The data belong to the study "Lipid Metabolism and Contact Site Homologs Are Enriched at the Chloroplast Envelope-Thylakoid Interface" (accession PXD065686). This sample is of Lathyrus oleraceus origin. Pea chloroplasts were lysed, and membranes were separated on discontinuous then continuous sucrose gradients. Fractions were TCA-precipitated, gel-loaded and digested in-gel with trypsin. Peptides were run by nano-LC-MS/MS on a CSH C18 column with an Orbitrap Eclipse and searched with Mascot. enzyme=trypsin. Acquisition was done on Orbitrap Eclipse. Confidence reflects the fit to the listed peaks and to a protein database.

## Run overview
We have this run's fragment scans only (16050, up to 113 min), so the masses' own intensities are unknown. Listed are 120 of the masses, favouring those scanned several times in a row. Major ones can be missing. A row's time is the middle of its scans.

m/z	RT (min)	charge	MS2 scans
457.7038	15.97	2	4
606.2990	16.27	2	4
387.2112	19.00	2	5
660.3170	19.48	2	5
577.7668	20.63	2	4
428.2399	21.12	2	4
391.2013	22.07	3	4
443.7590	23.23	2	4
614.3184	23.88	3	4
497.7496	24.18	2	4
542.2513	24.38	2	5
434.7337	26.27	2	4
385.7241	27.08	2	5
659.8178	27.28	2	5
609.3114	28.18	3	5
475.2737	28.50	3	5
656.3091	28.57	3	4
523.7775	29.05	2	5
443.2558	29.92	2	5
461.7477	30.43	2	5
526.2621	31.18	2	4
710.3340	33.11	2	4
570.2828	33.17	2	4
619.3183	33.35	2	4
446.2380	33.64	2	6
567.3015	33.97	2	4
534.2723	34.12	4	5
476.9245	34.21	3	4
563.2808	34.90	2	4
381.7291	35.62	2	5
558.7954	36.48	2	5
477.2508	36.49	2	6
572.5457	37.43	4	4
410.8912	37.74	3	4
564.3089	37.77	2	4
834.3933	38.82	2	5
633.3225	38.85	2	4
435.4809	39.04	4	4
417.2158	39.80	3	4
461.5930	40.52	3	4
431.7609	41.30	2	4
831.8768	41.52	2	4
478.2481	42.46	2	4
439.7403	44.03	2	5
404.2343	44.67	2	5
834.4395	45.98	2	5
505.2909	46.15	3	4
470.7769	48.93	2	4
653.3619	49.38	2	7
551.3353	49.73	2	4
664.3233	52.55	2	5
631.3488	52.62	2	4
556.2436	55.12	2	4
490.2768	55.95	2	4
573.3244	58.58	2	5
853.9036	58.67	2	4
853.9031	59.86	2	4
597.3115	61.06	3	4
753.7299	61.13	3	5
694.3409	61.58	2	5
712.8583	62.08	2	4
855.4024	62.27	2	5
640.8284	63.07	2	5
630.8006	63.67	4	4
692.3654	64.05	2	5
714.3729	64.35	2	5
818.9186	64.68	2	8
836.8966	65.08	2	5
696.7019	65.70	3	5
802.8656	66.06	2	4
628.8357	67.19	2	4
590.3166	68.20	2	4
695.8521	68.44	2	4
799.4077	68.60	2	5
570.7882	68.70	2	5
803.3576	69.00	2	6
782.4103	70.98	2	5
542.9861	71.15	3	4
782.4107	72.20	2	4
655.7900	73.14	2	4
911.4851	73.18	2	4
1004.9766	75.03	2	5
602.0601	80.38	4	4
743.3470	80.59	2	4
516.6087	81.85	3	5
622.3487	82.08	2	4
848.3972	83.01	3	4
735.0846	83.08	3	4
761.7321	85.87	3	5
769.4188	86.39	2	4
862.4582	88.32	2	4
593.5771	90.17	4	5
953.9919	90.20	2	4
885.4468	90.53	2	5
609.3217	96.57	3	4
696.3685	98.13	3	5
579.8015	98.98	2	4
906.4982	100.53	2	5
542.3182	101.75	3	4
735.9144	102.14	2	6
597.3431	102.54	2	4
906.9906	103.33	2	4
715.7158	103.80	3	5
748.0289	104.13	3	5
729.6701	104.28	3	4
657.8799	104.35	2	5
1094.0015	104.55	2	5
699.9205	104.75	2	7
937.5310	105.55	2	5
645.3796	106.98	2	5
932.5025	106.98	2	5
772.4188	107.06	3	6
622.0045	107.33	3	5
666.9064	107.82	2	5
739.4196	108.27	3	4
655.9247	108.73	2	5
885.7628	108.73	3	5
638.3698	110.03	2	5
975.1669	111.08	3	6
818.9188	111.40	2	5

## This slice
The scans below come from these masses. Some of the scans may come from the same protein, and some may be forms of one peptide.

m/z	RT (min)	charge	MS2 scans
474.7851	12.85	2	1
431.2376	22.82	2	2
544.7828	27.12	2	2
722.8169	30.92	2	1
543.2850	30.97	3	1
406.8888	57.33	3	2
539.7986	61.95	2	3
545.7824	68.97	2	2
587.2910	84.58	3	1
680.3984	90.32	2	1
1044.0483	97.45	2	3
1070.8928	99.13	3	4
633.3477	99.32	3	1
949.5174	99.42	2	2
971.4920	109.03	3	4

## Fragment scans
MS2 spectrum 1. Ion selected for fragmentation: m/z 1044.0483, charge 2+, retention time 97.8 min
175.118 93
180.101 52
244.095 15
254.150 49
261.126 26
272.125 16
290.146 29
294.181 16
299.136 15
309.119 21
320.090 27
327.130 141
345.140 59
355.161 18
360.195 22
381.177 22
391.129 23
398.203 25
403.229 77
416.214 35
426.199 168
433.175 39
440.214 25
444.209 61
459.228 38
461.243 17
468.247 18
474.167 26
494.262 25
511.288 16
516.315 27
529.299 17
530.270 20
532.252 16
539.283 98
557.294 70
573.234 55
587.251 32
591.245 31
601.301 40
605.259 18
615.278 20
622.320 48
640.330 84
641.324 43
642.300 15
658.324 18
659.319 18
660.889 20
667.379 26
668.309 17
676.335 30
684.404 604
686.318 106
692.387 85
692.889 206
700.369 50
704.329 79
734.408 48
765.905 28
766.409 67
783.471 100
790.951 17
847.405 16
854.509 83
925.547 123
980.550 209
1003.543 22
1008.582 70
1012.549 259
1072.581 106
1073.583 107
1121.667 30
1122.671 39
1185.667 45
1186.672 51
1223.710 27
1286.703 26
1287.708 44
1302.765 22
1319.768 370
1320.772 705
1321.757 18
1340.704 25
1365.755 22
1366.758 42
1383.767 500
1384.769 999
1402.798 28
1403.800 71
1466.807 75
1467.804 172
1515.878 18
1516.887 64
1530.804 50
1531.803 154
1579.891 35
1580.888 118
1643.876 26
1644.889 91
Top hit: GDATVLM[Oxidation]PTLM[Oxidation]AAVPAILDR (secure)
From: Long chain acyl-CoA synthetase 9 (KIW84_061175, A0A9D5A3T3)
Peak assignments:
mz,ion
684.404,y(6)
1383.767,y(13)
1319.768,y(13)-CH4SO
426.199,b(5)-H2O
327.130,b(4)-H2O
925.547,y(9)
1073.583,y(10) isotope
686.318,b(7)-H2O
1072.581,y(10)
783.471,y(7)
539.283,b(6)-H2O
175.118,y(1)
692.387,y(13)++
640.330,b(7)-CH4SO
854.509,y(8)
704.329,b(7)
403.229,y(3)
1466.807,y(14)-CH4SO
1008.582,y(10)-CH4SO
557.294,b(6)
444.209,b(5)
345.140,b(4)
1186.672,y(11) isotope
1530.804,y(14)
1185.667,y(11)
601.301,internal-PTLM[Oxidation]AA
1122.671,y(11)-CH4SO isotope
459.228,internal-LM[Oxidation]PT
416.214,a(5)
1579.891,y(15)-CH4SO
1121.667,y(11)-CH4SO
676.335,a(7)
290.146,y(2)
765.905,y(14)++
516.315,y(4)
1286.703,y(12)
667.379,y(6)-NH3
1643.876,y(15)
360.195,internal-VLM[Oxidation]
1365.755,y(13)-H2O
529.299,a(6)
461.243,internal-TVLM[Oxidation]
244.095,b(3)

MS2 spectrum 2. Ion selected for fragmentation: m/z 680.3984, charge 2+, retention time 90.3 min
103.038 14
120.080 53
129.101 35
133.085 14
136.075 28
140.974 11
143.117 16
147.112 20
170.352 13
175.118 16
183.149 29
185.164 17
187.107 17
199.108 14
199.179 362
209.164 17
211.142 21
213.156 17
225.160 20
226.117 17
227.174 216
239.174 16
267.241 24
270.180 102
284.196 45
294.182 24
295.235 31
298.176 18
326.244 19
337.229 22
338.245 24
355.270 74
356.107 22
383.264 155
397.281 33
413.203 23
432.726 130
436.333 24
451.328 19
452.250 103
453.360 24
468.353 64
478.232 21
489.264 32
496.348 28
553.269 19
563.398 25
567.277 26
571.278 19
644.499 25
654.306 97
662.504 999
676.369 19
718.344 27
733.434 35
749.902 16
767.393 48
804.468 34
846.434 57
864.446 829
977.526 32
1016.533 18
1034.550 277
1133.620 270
Top hit: LIVGLPLSDGTFK (secure)
From: leucine--tRNA ligase (KIW84_040150, A0A9D5APC4)
Peak assignments:
mz,ion
864.446,y(8)
199.179,a(2)
1034.550,y(10)
1133.620,y(11)
227.174,b(2)
383.264,b(4)
432.726,y(8)++
452.250,y(4)
270.180,internal-IVG
654.306,y(6)
355.270,a(4)
468.353,a(5)
846.434,y(8)-H2O
120.080,imm. F
767.393,y(7)
129.101,y(1)-H2O
977.526,y(9)
489.264,y(9)++
183.149,internal-LP-CO
496.348,b(5)
567.277,y(5)
294.182,y(2)
413.203,internal-PLSD
211.142,internal-LP
147.112,y(1)
326.244,b(3)
298.176,internal-PLS
1016.533,y(10)-H2O
209.164,b(2)-H2O

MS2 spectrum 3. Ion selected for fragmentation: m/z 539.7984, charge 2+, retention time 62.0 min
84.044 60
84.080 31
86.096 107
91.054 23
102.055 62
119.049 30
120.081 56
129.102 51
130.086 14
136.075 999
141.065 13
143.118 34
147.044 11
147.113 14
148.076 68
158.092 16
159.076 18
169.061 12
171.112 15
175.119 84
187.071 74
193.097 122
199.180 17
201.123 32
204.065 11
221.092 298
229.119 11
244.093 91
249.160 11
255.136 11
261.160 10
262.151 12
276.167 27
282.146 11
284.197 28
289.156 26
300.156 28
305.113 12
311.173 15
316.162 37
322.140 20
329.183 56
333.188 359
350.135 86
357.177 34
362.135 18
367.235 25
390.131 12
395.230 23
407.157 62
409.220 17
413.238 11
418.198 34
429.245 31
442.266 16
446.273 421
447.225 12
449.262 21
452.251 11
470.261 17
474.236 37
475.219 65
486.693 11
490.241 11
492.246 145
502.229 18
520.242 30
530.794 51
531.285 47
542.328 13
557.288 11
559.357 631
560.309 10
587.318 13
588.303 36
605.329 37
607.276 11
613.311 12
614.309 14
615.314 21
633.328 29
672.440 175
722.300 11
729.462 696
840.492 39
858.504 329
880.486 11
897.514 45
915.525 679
Top hit: YGEGLLLGTR (secure)
From: Long chain acyl-CoA synthetase 9 (KIW84_061175, A0A9D5A3T3)
Peak assignments:
mz,ion
136.075,imm. Y
729.462,y(7)
915.525,y(9)
559.357,y(5)
446.273,y(4)
333.188,y(3)
858.504,y(8)
221.092,b(2)
672.440,y(6)
492.246,a(5)
193.097,a(2)
86.096,imm. L/I
244.093,internal-GEG
350.135,b(3)
175.119,y(1)
187.071,internal-GE
407.157,b(4)
102.055,imm. E
84.044,imm. E-H2O
530.794,p-H2O++
531.285,p-NH3++
897.514,y(9)-H2O
840.492,y(8)-H2O
316.162,y(3)-NH3
605.329,a(6)
357.177,internal-GEGL
143.118,internal-GL-CO
429.245,y(4)-NH3
520.242,b(5)
633.328,b(6)
300.156,internal-EGL
284.197,internal-GLL
276.167,y(2)
615.314,b(6)-H2O
449.262,y(9)-H2O++
322.140,a(3)
159.076,internal-GT
502.229,b(5)-H2O
158.092,y(1)-NH3
171.112,internal-GL
141.065,internal-GT-H2O
542.328,y(5)-NH3
169.061,internal-GE-H2O
282.146,internal-EGL-H2O
413.238,internal-EGLL

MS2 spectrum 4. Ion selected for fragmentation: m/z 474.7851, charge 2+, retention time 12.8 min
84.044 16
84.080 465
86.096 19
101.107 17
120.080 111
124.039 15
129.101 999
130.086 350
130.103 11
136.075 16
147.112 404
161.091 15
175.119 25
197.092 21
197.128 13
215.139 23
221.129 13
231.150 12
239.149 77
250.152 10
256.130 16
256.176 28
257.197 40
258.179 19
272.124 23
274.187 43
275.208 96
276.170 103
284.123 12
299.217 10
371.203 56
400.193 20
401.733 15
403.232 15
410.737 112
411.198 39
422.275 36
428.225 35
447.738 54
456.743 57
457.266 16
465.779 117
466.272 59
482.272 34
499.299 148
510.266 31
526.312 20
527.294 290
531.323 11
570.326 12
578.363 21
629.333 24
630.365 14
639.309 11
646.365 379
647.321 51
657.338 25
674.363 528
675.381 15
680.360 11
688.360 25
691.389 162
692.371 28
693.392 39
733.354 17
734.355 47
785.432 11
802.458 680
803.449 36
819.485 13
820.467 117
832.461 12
Top hit: VRDGVFKK (secure)
From: Long chain acyl-CoA synthetase 9 (KIW84_061175, A0A9D5A3T3)
Peak assignments:
mz,ion
129.101,y(1)-H2O
802.458,b(7)
674.363,b(6)
84.080,imm. K-NH3
147.112,y(1)
646.365,a(6)
130.086,y(1)-NH3
527.294,b(5)
499.299,a(5)
465.779,p-H2O++
120.080,imm. F
276.170,internal-FK
275.208,y(2)
239.149,b(2)-NH3
466.272,p-NH3++
371.203,b(3)
257.197,y(2)-H2O
693.392,y(6)
411.198,b(4)-NH3
422.275,y(3)
428.225,b(4)
510.266,b(5)-NH3
256.176,b(2)
657.338,b(6)-NH3
272.124,internal-DGV
578.363,y(5)
258.179,y(2)-NH3
101.107,imm. K
675.381,y(6)-H2O
401.733,b(7)++
832.461,y(7)-NH3
130.103,y(1)-H2O isotope
785.432,b(7)-NH3

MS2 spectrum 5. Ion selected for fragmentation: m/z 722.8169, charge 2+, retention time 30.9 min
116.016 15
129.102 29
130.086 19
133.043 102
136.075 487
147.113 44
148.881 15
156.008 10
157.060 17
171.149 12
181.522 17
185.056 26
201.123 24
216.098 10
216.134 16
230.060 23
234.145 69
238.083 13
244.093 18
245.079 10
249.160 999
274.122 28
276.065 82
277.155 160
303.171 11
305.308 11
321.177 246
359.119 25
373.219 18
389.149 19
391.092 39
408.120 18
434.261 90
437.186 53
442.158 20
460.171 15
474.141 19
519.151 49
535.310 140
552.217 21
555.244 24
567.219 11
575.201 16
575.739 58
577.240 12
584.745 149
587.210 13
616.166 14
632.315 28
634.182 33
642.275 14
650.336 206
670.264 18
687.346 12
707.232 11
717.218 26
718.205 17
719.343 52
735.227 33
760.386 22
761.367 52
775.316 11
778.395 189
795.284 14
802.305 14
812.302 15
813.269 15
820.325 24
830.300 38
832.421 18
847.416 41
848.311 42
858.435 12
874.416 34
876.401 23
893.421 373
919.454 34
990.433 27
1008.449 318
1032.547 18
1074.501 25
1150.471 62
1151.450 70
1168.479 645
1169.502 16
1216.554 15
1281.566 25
Top hit: no peptide assigned

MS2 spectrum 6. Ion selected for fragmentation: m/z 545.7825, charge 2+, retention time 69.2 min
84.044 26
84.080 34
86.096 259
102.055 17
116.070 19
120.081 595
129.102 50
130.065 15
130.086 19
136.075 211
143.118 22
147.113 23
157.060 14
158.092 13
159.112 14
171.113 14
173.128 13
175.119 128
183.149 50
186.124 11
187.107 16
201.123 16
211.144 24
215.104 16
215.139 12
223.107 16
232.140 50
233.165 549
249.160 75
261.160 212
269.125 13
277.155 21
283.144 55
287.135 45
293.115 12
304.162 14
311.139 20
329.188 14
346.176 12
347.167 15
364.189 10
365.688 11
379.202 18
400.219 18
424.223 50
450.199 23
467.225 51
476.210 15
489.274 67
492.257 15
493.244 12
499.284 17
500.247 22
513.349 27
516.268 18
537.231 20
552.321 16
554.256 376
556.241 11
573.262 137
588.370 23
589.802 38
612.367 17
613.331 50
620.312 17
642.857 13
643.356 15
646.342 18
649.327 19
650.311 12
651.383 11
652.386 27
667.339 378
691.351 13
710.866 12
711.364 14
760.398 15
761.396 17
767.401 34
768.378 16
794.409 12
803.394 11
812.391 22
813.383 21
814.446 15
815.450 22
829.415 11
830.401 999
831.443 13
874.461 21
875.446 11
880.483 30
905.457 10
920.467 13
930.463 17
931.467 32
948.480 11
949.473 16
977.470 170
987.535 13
Top hit: LFYLSYER (secure)
From: Long chain acyl-CoA synthetase 9 (KIW84_061175, A0A9D5A3T3)
Peak assignments:
mz,ion
830.401,y(6)
120.081,imm. F
233.165,a(2)
667.339,y(5)
554.256,y(4)
86.096,imm. L/I
261.160,b(2)
136.075,imm. Y
977.470,y(7)
175.119,y(1)
249.160,internal-YL-CO
283.144,internal-FY-CO
467.225,y(3)
424.223,b(3)
287.135,y(2)-NH3
84.044,imm. E-H2O
450.199,y(3)-NH3
812.391,y(6)-H2O
813.383,y(6)-NH3
277.155,internal-YL
311.139,internal-FY
537.231,y(4)-NH3
649.327,y(5)-H2O
102.055,imm. E
201.123,internal-LS
304.162,y(2)
173.128,internal-LS-CO
158.092,y(1)-NH3
650.311,y(5)-NH3
293.115,internal-YE
346.176,internal-YLS-H2O
364.189,internal-YLS

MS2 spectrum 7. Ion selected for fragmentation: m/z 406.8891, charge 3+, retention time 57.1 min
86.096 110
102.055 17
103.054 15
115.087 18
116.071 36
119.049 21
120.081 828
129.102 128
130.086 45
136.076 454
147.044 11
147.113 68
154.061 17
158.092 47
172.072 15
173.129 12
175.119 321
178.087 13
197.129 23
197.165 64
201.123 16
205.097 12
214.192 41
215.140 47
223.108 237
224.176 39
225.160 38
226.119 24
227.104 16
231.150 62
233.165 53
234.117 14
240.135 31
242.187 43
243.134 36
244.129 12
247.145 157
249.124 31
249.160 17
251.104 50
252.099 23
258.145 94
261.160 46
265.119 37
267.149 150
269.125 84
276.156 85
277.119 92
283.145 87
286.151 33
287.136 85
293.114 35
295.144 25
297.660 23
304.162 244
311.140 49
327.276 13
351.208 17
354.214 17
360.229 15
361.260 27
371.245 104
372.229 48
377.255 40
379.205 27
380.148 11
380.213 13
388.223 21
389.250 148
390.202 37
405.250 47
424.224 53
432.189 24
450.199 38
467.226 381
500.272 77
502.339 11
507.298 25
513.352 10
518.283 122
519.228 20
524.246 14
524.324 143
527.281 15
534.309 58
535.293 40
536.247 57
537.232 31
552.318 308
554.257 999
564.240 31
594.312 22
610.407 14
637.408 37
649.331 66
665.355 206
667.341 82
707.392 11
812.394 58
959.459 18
Relative to scan 6, the neutral mass is about 128.10 Da heavier. Shared peaks include that scan's y(1), y(2), y(3), y(4) and y(5). Shifted by that mass: scan 6's b(3) to 552.318 (b(4) here).
Top hit: KLFYLSYER (secure)
From: Long chain acyl-CoA synthetase 9 (KIW84_061175, A0A9D5A3T3)
Peak assignments:
mz,ion
554.257,y(4)
120.081,imm. F
136.076,imm. Y
467.226,y(3)
175.119,y(1)
552.318,b(4)
304.162,y(2)
223.108,internal-SY-CO
524.324,a(4)
86.096,imm. L/I
371.245,b(3)-H2O
283.145,internal-FY-CO
287.136,y(2)-NH3
667.341,y(5)
649.331,y(5)-H2O
534.309,b(4)-H2O
812.394,y(6)-H2O
536.247,y(4)-H2O
233.165,internal-LF-CO
424.224,internal-LFY
251.104,internal-SY
311.140,internal-FY
372.229,b(3)-NH3
158.092,y(1)-NH3
261.160,internal-LF
242.187,b(2)
214.192,a(2)
535.293,b(4)-NH3
224.176,b(2)-H2O
450.199,y(3)-NH3
225.160,b(2)-NH3
265.119,internal-YE-CO
293.114,internal-YE
286.151,y(2)-H2O
537.232,y(4)-NH3
361.260,a(3)
959.459,y(7)-H2O
102.055,imm. E
201.123,internal-LS
234.117,y(3)++
173.129,internal-LS-CO
380.148,internal-SYE

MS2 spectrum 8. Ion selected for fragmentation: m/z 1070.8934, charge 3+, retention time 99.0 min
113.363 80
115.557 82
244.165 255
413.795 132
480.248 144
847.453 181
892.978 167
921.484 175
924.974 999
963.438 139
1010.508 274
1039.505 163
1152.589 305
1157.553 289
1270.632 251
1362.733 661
Top hit: LGKENPVDADLPLPPDVAVIM[Oxidation]YTSGSTGLPK (probable)
From: Long chain acyl-CoA synthetase 9 (KIW84_061175, A0A9D5A3T3)
Peak assignments:
mz,ion
924.974,y(18)++
1362.733,b(13)
1152.589,b(11)
1157.553,y(11)
1010.508,y(10)
244.165,y(2)
1270.632,y(12)
847.453,y(9)
921.484,b(18)++
892.978,y(18)-CH4SO++
1039.505,b(10)
480.248,internal-PPDVA

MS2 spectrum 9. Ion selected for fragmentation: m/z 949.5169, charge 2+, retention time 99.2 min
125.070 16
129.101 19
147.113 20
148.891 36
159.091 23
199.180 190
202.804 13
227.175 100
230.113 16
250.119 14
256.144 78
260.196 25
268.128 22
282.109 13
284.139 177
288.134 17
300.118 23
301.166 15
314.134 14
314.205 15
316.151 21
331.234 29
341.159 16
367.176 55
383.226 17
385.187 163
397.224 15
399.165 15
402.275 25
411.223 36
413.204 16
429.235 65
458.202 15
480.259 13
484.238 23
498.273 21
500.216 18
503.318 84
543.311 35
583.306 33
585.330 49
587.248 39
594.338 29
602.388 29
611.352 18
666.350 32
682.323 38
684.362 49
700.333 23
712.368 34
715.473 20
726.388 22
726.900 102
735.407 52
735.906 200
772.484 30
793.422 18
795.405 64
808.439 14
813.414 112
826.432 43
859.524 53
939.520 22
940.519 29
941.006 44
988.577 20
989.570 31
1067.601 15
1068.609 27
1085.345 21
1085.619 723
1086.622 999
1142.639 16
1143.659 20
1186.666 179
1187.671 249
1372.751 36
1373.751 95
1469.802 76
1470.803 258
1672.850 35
Top hit: LLSDPWTPESGLVTAALK (secure)
From: Long chain acyl-CoA synthetase 9 (KIW84_061175, A0A9D5A3T3)
Peak assignments:
mz,ion
1085.619,y(11)
1187.671,y(12) isotope
199.180,a(2)
1186.666,y(12)
284.139,internal-PW
385.187,internal-PWT
813.414,b(7)
726.900,y(14)-NH3++
227.175,b(2)
503.318,y(5)
256.144,internal-PW-CO
1469.802,y(14)
429.235,b(4)
795.405,b(7)-H2O
367.176,internal-PWT-H2O
859.524,y(9)
735.407,y(14)++
585.330,y(12)-NH3++
941.006,p-NH3++
1372.751,y(13)
411.223,b(4)-H2O
543.311,y(11)++
712.368,b(6)
583.306,internal-PESGLV
772.484,y(8)
602.388,y(6)
331.234,y(3)
940.519,p-H2O++
1068.609,y(11)-NH3
402.275,y(4)
260.196,y(2)
300.118,internal-SDP
484.238,internal-PESGL
159.091,imm. W
726.388,y(14)-H2O++
316.151,internal-LSD
988.577,y(10)
147.113,y(1)
715.473,y(7)
129.101,y(1)-H2O
500.216,internal-DPWT
288.134,internal-WT
413.204,internal-LSDP
314.205,b(3)
1067.601,y(11)-H2O
399.165,internal-DPW
314.134,internal-PES
282.109,internal-SDP-H2O

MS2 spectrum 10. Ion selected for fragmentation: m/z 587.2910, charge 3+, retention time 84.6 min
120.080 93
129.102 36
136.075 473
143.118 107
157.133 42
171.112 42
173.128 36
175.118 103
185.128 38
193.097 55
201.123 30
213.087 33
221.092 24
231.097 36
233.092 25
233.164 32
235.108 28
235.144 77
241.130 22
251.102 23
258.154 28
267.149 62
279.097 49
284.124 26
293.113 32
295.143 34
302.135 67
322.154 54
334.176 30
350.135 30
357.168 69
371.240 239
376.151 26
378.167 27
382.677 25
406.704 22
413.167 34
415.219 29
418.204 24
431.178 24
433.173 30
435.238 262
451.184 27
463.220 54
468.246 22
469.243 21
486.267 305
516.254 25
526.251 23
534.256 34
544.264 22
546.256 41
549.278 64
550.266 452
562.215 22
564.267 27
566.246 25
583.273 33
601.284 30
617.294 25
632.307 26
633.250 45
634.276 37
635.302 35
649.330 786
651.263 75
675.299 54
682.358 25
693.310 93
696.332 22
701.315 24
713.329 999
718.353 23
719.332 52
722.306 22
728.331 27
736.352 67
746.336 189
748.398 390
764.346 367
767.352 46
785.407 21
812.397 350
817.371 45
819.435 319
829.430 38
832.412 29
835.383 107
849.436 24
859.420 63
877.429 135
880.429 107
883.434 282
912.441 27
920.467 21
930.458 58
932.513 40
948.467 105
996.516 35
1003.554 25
Top hit: LGYETEALAVYDLM[Oxidation]R (secure)
From: ATP-dependent Clp protease proteolytic subunit (KIW84_042322, A0A9D4XE19)
Peak assignments:
mz,ion
713.329,y(5)
649.330,y(11)++
136.075,imm. Y
550.266,y(4)
748.398,y(6)-CH4SO
764.346,b(7)
812.397,y(6)
819.435,y(7)-CH4SO
486.267,y(4)-CH4SO
883.434,y(7)
435.238,y(3)
371.240,y(3)-CH4SO
746.336,b(7)-H2O
877.429,b(8)
143.118,a(2)
880.429,p++
948.467,b(9)
175.118,y(1)
693.310,b(6)
357.168,y(5)++
736.352,a(7)
302.135,internal-TEA
859.420,b(8)-H2O
930.458,b(9)-H2O
193.097,internal-GY-CO
675.299,b(6)-H2O
322.154,y(2)
463.220,b(4)
279.097,internal-YD
171.112,b(2)
157.133,internal-AL-CO
546.256,b(5)-H2O
932.513,y(8)-CH4SO
185.128,internal-AL
231.097,internal-ET
996.516,y(8)
213.087,internal-ET-H2O
293.113,internal-YE
350.135,internal-GYE
334.176,b(3)
415.219,internal-TEAL
258.154,y(2)-CH4SO
451.184,internal-GYET
564.267,b(5)
378.167,internal-VYD
376.151,internal-DLM[Oxidation]
284.124,internal-TEA-H2O
1003.554,y(9)-CH4SO
849.436,a(8)
221.092,internal-GY
431.178,internal-ETEA
251.102,internal-YD-CO
406.704,y(6)++
920.467,a(9)

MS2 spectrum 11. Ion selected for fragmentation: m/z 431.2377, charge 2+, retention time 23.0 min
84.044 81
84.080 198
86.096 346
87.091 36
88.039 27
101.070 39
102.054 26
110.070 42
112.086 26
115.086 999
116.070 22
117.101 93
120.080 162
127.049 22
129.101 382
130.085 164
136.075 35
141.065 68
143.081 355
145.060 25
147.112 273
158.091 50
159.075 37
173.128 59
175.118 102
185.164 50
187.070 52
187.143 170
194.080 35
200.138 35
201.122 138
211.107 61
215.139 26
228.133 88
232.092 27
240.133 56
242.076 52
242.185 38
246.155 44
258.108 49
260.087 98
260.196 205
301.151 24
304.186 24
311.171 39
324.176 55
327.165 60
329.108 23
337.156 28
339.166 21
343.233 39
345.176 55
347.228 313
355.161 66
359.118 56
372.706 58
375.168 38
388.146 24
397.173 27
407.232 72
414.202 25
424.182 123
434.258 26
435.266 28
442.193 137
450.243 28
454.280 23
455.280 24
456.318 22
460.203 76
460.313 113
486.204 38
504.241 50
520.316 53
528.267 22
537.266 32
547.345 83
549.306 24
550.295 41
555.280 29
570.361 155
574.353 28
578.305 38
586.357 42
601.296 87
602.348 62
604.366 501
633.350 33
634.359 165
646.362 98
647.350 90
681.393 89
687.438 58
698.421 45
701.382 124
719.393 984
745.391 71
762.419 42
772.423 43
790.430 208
Top hit: AADGSLSLK (secure)
From: Glutathione reductase, chloroplastic/mitochondrial (GR, P27456)
Peak assignments:
mz,ion
115.086,a(2)
719.393,y(7)
604.366,y(6)
129.101,y(1)-H2O
143.081,b(2)
86.096,imm. L/I
347.228,y(3)
147.112,y(1)
790.430,y(8)
260.196,y(2)
84.080,imm. K-NH3
130.085,y(1)-NH3
201.122,internal-SL
701.382,y(7)-H2O
460.313,y(4)
260.087,internal-DGS
547.345,y(5)
173.128,internal-SL-CO
345.176,internal-GSLS
187.070,internal-AD
242.076,internal-DGS-H2O
258.108,b(3)
772.423,y(8)-H2O
586.357,y(6)-H2O
242.185,y(2)-H2O
159.075,internal-AD-CO
88.039,imm. D
145.060,internal-GS
127.049,internal-GS-H2O
Likely co-fragmented peptide: LQHAQLPEEAR, charge 3, m/z 431.23; its peaks: y(1) 175.118, y(2) 246.155, b(4) 450.243, y(4) 504.241, b(5) 578.305, y(5) 601.296

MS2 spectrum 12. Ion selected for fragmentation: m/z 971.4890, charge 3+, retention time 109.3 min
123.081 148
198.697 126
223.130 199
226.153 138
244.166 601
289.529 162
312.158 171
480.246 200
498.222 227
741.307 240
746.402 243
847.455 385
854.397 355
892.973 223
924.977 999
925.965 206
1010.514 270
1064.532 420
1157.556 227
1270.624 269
Against scan 8, the neutral mass is about 298.21 Da lighter. Shared peaks include that scan's y(2), y(9), y(10), y(11), y(12) and y(18)++. Moved by the same mass: that scan's b(10) to 741.307 (b(7) here), b(13) to 1064.532 (b(10) here).
Top hit: ENPVDADLPLPPDVAVIM[Oxidation]YTSGSTGLPK (probable)
From: Long chain acyl-CoA synthetase 9 (KIW84_061175, A0A9D5A3T3)
Peak assignments:
mz,ion
924.977,y(18)++
244.166,y(2)
1064.532,b(10)
847.455,y(9)
854.397,b(8)
1010.514,y(10)
1270.624,y(12)
746.402,y(8)
741.307,b(7)
498.222,internal-PVDAD
1157.556,y(11)
892.973,y(18)-CH4SO++
480.246,internal-PPDVA
312.158,internal-PVD

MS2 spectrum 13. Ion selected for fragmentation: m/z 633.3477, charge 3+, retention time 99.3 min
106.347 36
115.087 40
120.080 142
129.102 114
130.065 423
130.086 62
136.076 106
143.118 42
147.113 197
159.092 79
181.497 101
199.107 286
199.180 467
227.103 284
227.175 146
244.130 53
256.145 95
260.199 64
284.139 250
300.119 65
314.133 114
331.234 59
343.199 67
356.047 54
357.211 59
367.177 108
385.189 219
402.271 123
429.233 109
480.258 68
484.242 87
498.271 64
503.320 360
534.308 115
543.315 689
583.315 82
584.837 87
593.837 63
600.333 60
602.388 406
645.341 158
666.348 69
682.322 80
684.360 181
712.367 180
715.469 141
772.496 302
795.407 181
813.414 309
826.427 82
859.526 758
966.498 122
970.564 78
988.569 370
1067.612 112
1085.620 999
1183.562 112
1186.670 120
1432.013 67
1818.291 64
The same neutral mass as scan 9, in a different charge state and at about the same time. Recurring here: scan 9's y(6), y(7), y(8), y(9), y(10), y(11), y(11)++ and y(12).
Top hit: LLSDPWTPESGLVTAALK (secure)
From: Long chain acyl-CoA synthetase 9 (KIW84_061175, A0A9D5A3T3)
Peak assignments:
mz,ion
1085.620,y(11)
859.526,y(9)
543.315,y(11)++
199.180,a(2)
602.388,y(6)
988.569,y(10)
503.320,y(5)
813.414,b(7)
772.496,y(8)
199.107,internal-TP
227.103,internal-PE
284.139,internal-PW
385.189,internal-PWT
147.113,y(1)
795.407,b(7)-H2O
712.367,b(6)
227.175,b(2)
715.469,y(7)
402.271,y(4)
1186.670,y(12)
534.308,y(11)-H2O++
314.133,internal-PES
129.102,y(1)-H2O
1183.562,b(11)
1067.612,y(11)-H2O
429.233,b(4)
367.177,internal-PWT-H2O
256.145,internal-PW-CO
584.837,y(12)-H2O++
484.242,internal-PESGL
159.092,imm. W
970.564,y(10)-H2O
343.199,internal-VTAA
300.119,internal-SDP
260.199,y(2)
593.837,y(12)++
130.086,y(1)-NH3
331.234,y(3)
357.211,internal-SGLV
244.130,internal-TAA

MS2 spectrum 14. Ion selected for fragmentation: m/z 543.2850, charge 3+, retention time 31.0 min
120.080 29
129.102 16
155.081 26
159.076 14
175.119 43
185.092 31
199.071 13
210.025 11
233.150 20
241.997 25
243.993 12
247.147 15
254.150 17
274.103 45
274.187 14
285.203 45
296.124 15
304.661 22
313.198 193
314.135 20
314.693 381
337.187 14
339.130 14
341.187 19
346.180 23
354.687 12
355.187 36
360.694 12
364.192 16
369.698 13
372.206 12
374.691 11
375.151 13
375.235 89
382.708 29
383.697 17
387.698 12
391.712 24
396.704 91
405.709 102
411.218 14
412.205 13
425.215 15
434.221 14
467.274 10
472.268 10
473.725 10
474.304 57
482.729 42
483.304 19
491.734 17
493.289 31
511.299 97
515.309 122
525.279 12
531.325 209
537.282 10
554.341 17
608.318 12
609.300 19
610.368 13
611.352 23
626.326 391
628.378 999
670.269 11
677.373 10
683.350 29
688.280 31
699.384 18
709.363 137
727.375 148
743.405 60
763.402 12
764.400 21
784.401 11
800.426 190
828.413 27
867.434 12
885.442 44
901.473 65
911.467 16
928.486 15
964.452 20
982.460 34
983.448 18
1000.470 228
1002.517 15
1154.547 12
Top hit: RGVPTDTTGDPGVTVR (secure)
From: Long chain acyl-CoA synthetase 9 (KIW84_061175, A0A9D5A3T3)
Peak assignments:
mz,ion
628.378,y(6)
626.326,b(6)
314.693,y(6)++
1000.470,b(10)
531.325,y(5)
313.198,b(3)
800.426,y(8)
727.375,b(7)
709.363,b(7)-H2O
405.709,b(8)-H2O++
511.299,b(5)
375.235,y(3)
901.473,y(9)
743.405,y(7)
474.304,y(4)
274.103,internal-TGD
285.203,a(3)
885.442,b(9)
175.119,y(1)
355.187,b(7)-H2O++
982.460,b(10)-H2O
493.289,b(5)-H2O
155.081,internal-PG
391.712,y(8)-H2O++
611.352,y(6)-NH3
304.661,b(6)-H2O++
314.135,internal-PTD
609.300,b(6)-NH3
483.304,a(5)
983.448,b(10)-NH3
699.384,a(7)
254.150,internal-GVP
491.734,b(10)-H2O++
364.192,b(7)++
247.147,b(5)-H2O++
1002.517,y(10)
296.124,internal-PTD-H2O
434.221,b(9)-H2O++
159.076,internal-TG
274.187,y(2)
375.151,internal-DTTG
610.368,y(6)-H2O
1154.547,b(12)
867.434,b(9)-H2O
608.318,b(6)-H2O
372.206,y(7)++
537.282,p-H2O+++

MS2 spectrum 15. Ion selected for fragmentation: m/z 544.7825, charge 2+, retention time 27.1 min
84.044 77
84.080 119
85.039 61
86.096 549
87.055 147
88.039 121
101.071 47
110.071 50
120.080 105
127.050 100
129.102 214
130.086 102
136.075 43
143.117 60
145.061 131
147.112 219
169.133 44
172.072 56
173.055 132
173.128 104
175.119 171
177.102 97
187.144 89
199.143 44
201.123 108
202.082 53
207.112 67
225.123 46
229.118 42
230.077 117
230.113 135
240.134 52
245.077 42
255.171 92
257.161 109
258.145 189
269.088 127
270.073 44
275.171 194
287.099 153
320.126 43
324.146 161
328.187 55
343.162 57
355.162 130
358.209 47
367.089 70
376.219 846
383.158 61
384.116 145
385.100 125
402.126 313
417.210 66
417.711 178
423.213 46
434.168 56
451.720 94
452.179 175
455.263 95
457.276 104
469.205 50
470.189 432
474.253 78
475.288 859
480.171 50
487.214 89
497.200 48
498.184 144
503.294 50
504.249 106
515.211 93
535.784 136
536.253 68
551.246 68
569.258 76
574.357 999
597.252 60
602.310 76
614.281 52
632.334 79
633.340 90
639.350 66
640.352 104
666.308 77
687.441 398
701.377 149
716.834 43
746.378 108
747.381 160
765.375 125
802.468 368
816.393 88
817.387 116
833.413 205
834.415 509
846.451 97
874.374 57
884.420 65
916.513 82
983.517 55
Top hit: DGNDLVVTQK (secure)
From: J domain-containing protein (KIW84_076706, A0A9D5A1I4)
Peak assignments:
mz,ion
574.357,y(5)
475.288,y(4)
376.219,y(3)
86.096,imm. L/I
687.441,y(6)
802.468,y(7)
402.126,b(4)
147.112,y(1)
129.102,y(1)-H2O
275.171,y(2)
258.145,y(2)-NH3
287.099,b(3)
87.055,imm. N
384.116,b(4)-H2O
498.184,b(5)-NH3
535.784,p-H2O++
230.113,internal-TQ
173.055,b(2)
145.061,a(2)
269.088,b(3)-H2O
385.100,b(4)-NH3
88.039,a(1)
84.080,imm. K-NH3
230.077,internal-ND
257.161,y(2)-H2O
201.123,internal-VT
457.276,y(4)-H2O
173.128,internal-VT-CO
130.086,y(1)-NH3
515.211,b(5)
487.214,a(5)
916.513,y(8)
84.044,imm. Q-NH3
597.252,b(6)-NH3
343.162,internal-NDL
172.072,internal-GN
328.187,internal-DLV
202.082,internal-ND-CO
614.281,b(6)
497.200,b(5)-H2O
101.071,imm. Q
358.209,y(3)-H2O
199.143,internal-VV
270.073,b(3)-NH3
229.118,internal-DL

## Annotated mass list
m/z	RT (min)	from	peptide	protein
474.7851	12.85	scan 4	VRDGVFKK	Long chain acyl-CoA synthetase 9 (A0A9D5A3T3)
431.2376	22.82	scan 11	AADGSLSLK	GR
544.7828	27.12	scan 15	DGNDLVVTQK	J domain-containing protein (A0A9D5A1I4)
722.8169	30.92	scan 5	unknown	-
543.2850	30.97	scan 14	RGVPTDTTGDPGVTVR	Long chain acyl-CoA synthetase 9 (A0A9D5A3T3)
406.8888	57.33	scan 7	KLFYLSYER	Long chain acyl-CoA synthetase 9 (A0A9D5A3T3)
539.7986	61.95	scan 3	YGEGLLLGTR	Long chain acyl-CoA synthetase 9 (A0A9D5A3T3)
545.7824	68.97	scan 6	LFYLSYER	Long chain acyl-CoA synthetase 9 (A0A9D5A3T3)
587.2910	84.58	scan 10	LGYETEALAVYDLM[Oxidation]R	ATP-dependent Clp protease proteolytic subunit (A0A9D4XE19)
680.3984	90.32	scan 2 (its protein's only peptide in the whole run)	LIVGLPLSDGTFK	leucine--tRNA ligase (A0A9D5APC4) (rests on one peptide)
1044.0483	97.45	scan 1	GDATVLM[Oxidation]PTLM[Oxidation]AAVPAILDR	Long chain acyl-CoA synthetase 9 (A0A9D5A3T3)
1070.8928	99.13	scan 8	LGKENPVDADLPLPPDVAVIM[Oxidation]YTSGSTGLPK	Long chain acyl-CoA synthetase 9 (A0A9D5A3T3)
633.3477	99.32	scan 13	LLSDPWTPESGLVTAALK	Long chain acyl-CoA synthetase 9 (A0A9D5A3T3)
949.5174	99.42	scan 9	LLSDPWTPESGLVTAALK	Long chain acyl-CoA synthetase 9 (A0A9D5A3T3)
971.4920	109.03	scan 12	ENPVDADLPLPPDVAVIM[Oxidation]YTSGSTGLPK	Long chain acyl-CoA synthetase 9 (A0A9D5A3T3)

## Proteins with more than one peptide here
- Scans 1, 3, 4, 6, 7, 8, 9, 12, 13 and 14: 9 peptides of Long chain acyl-CoA synthetase 9 (KIW84_061175, A0A9D5A3T3). These scans cover residues 26-41, 70-79, 233-263, 338-365, 375-383 and 657-674 of its 694 residues.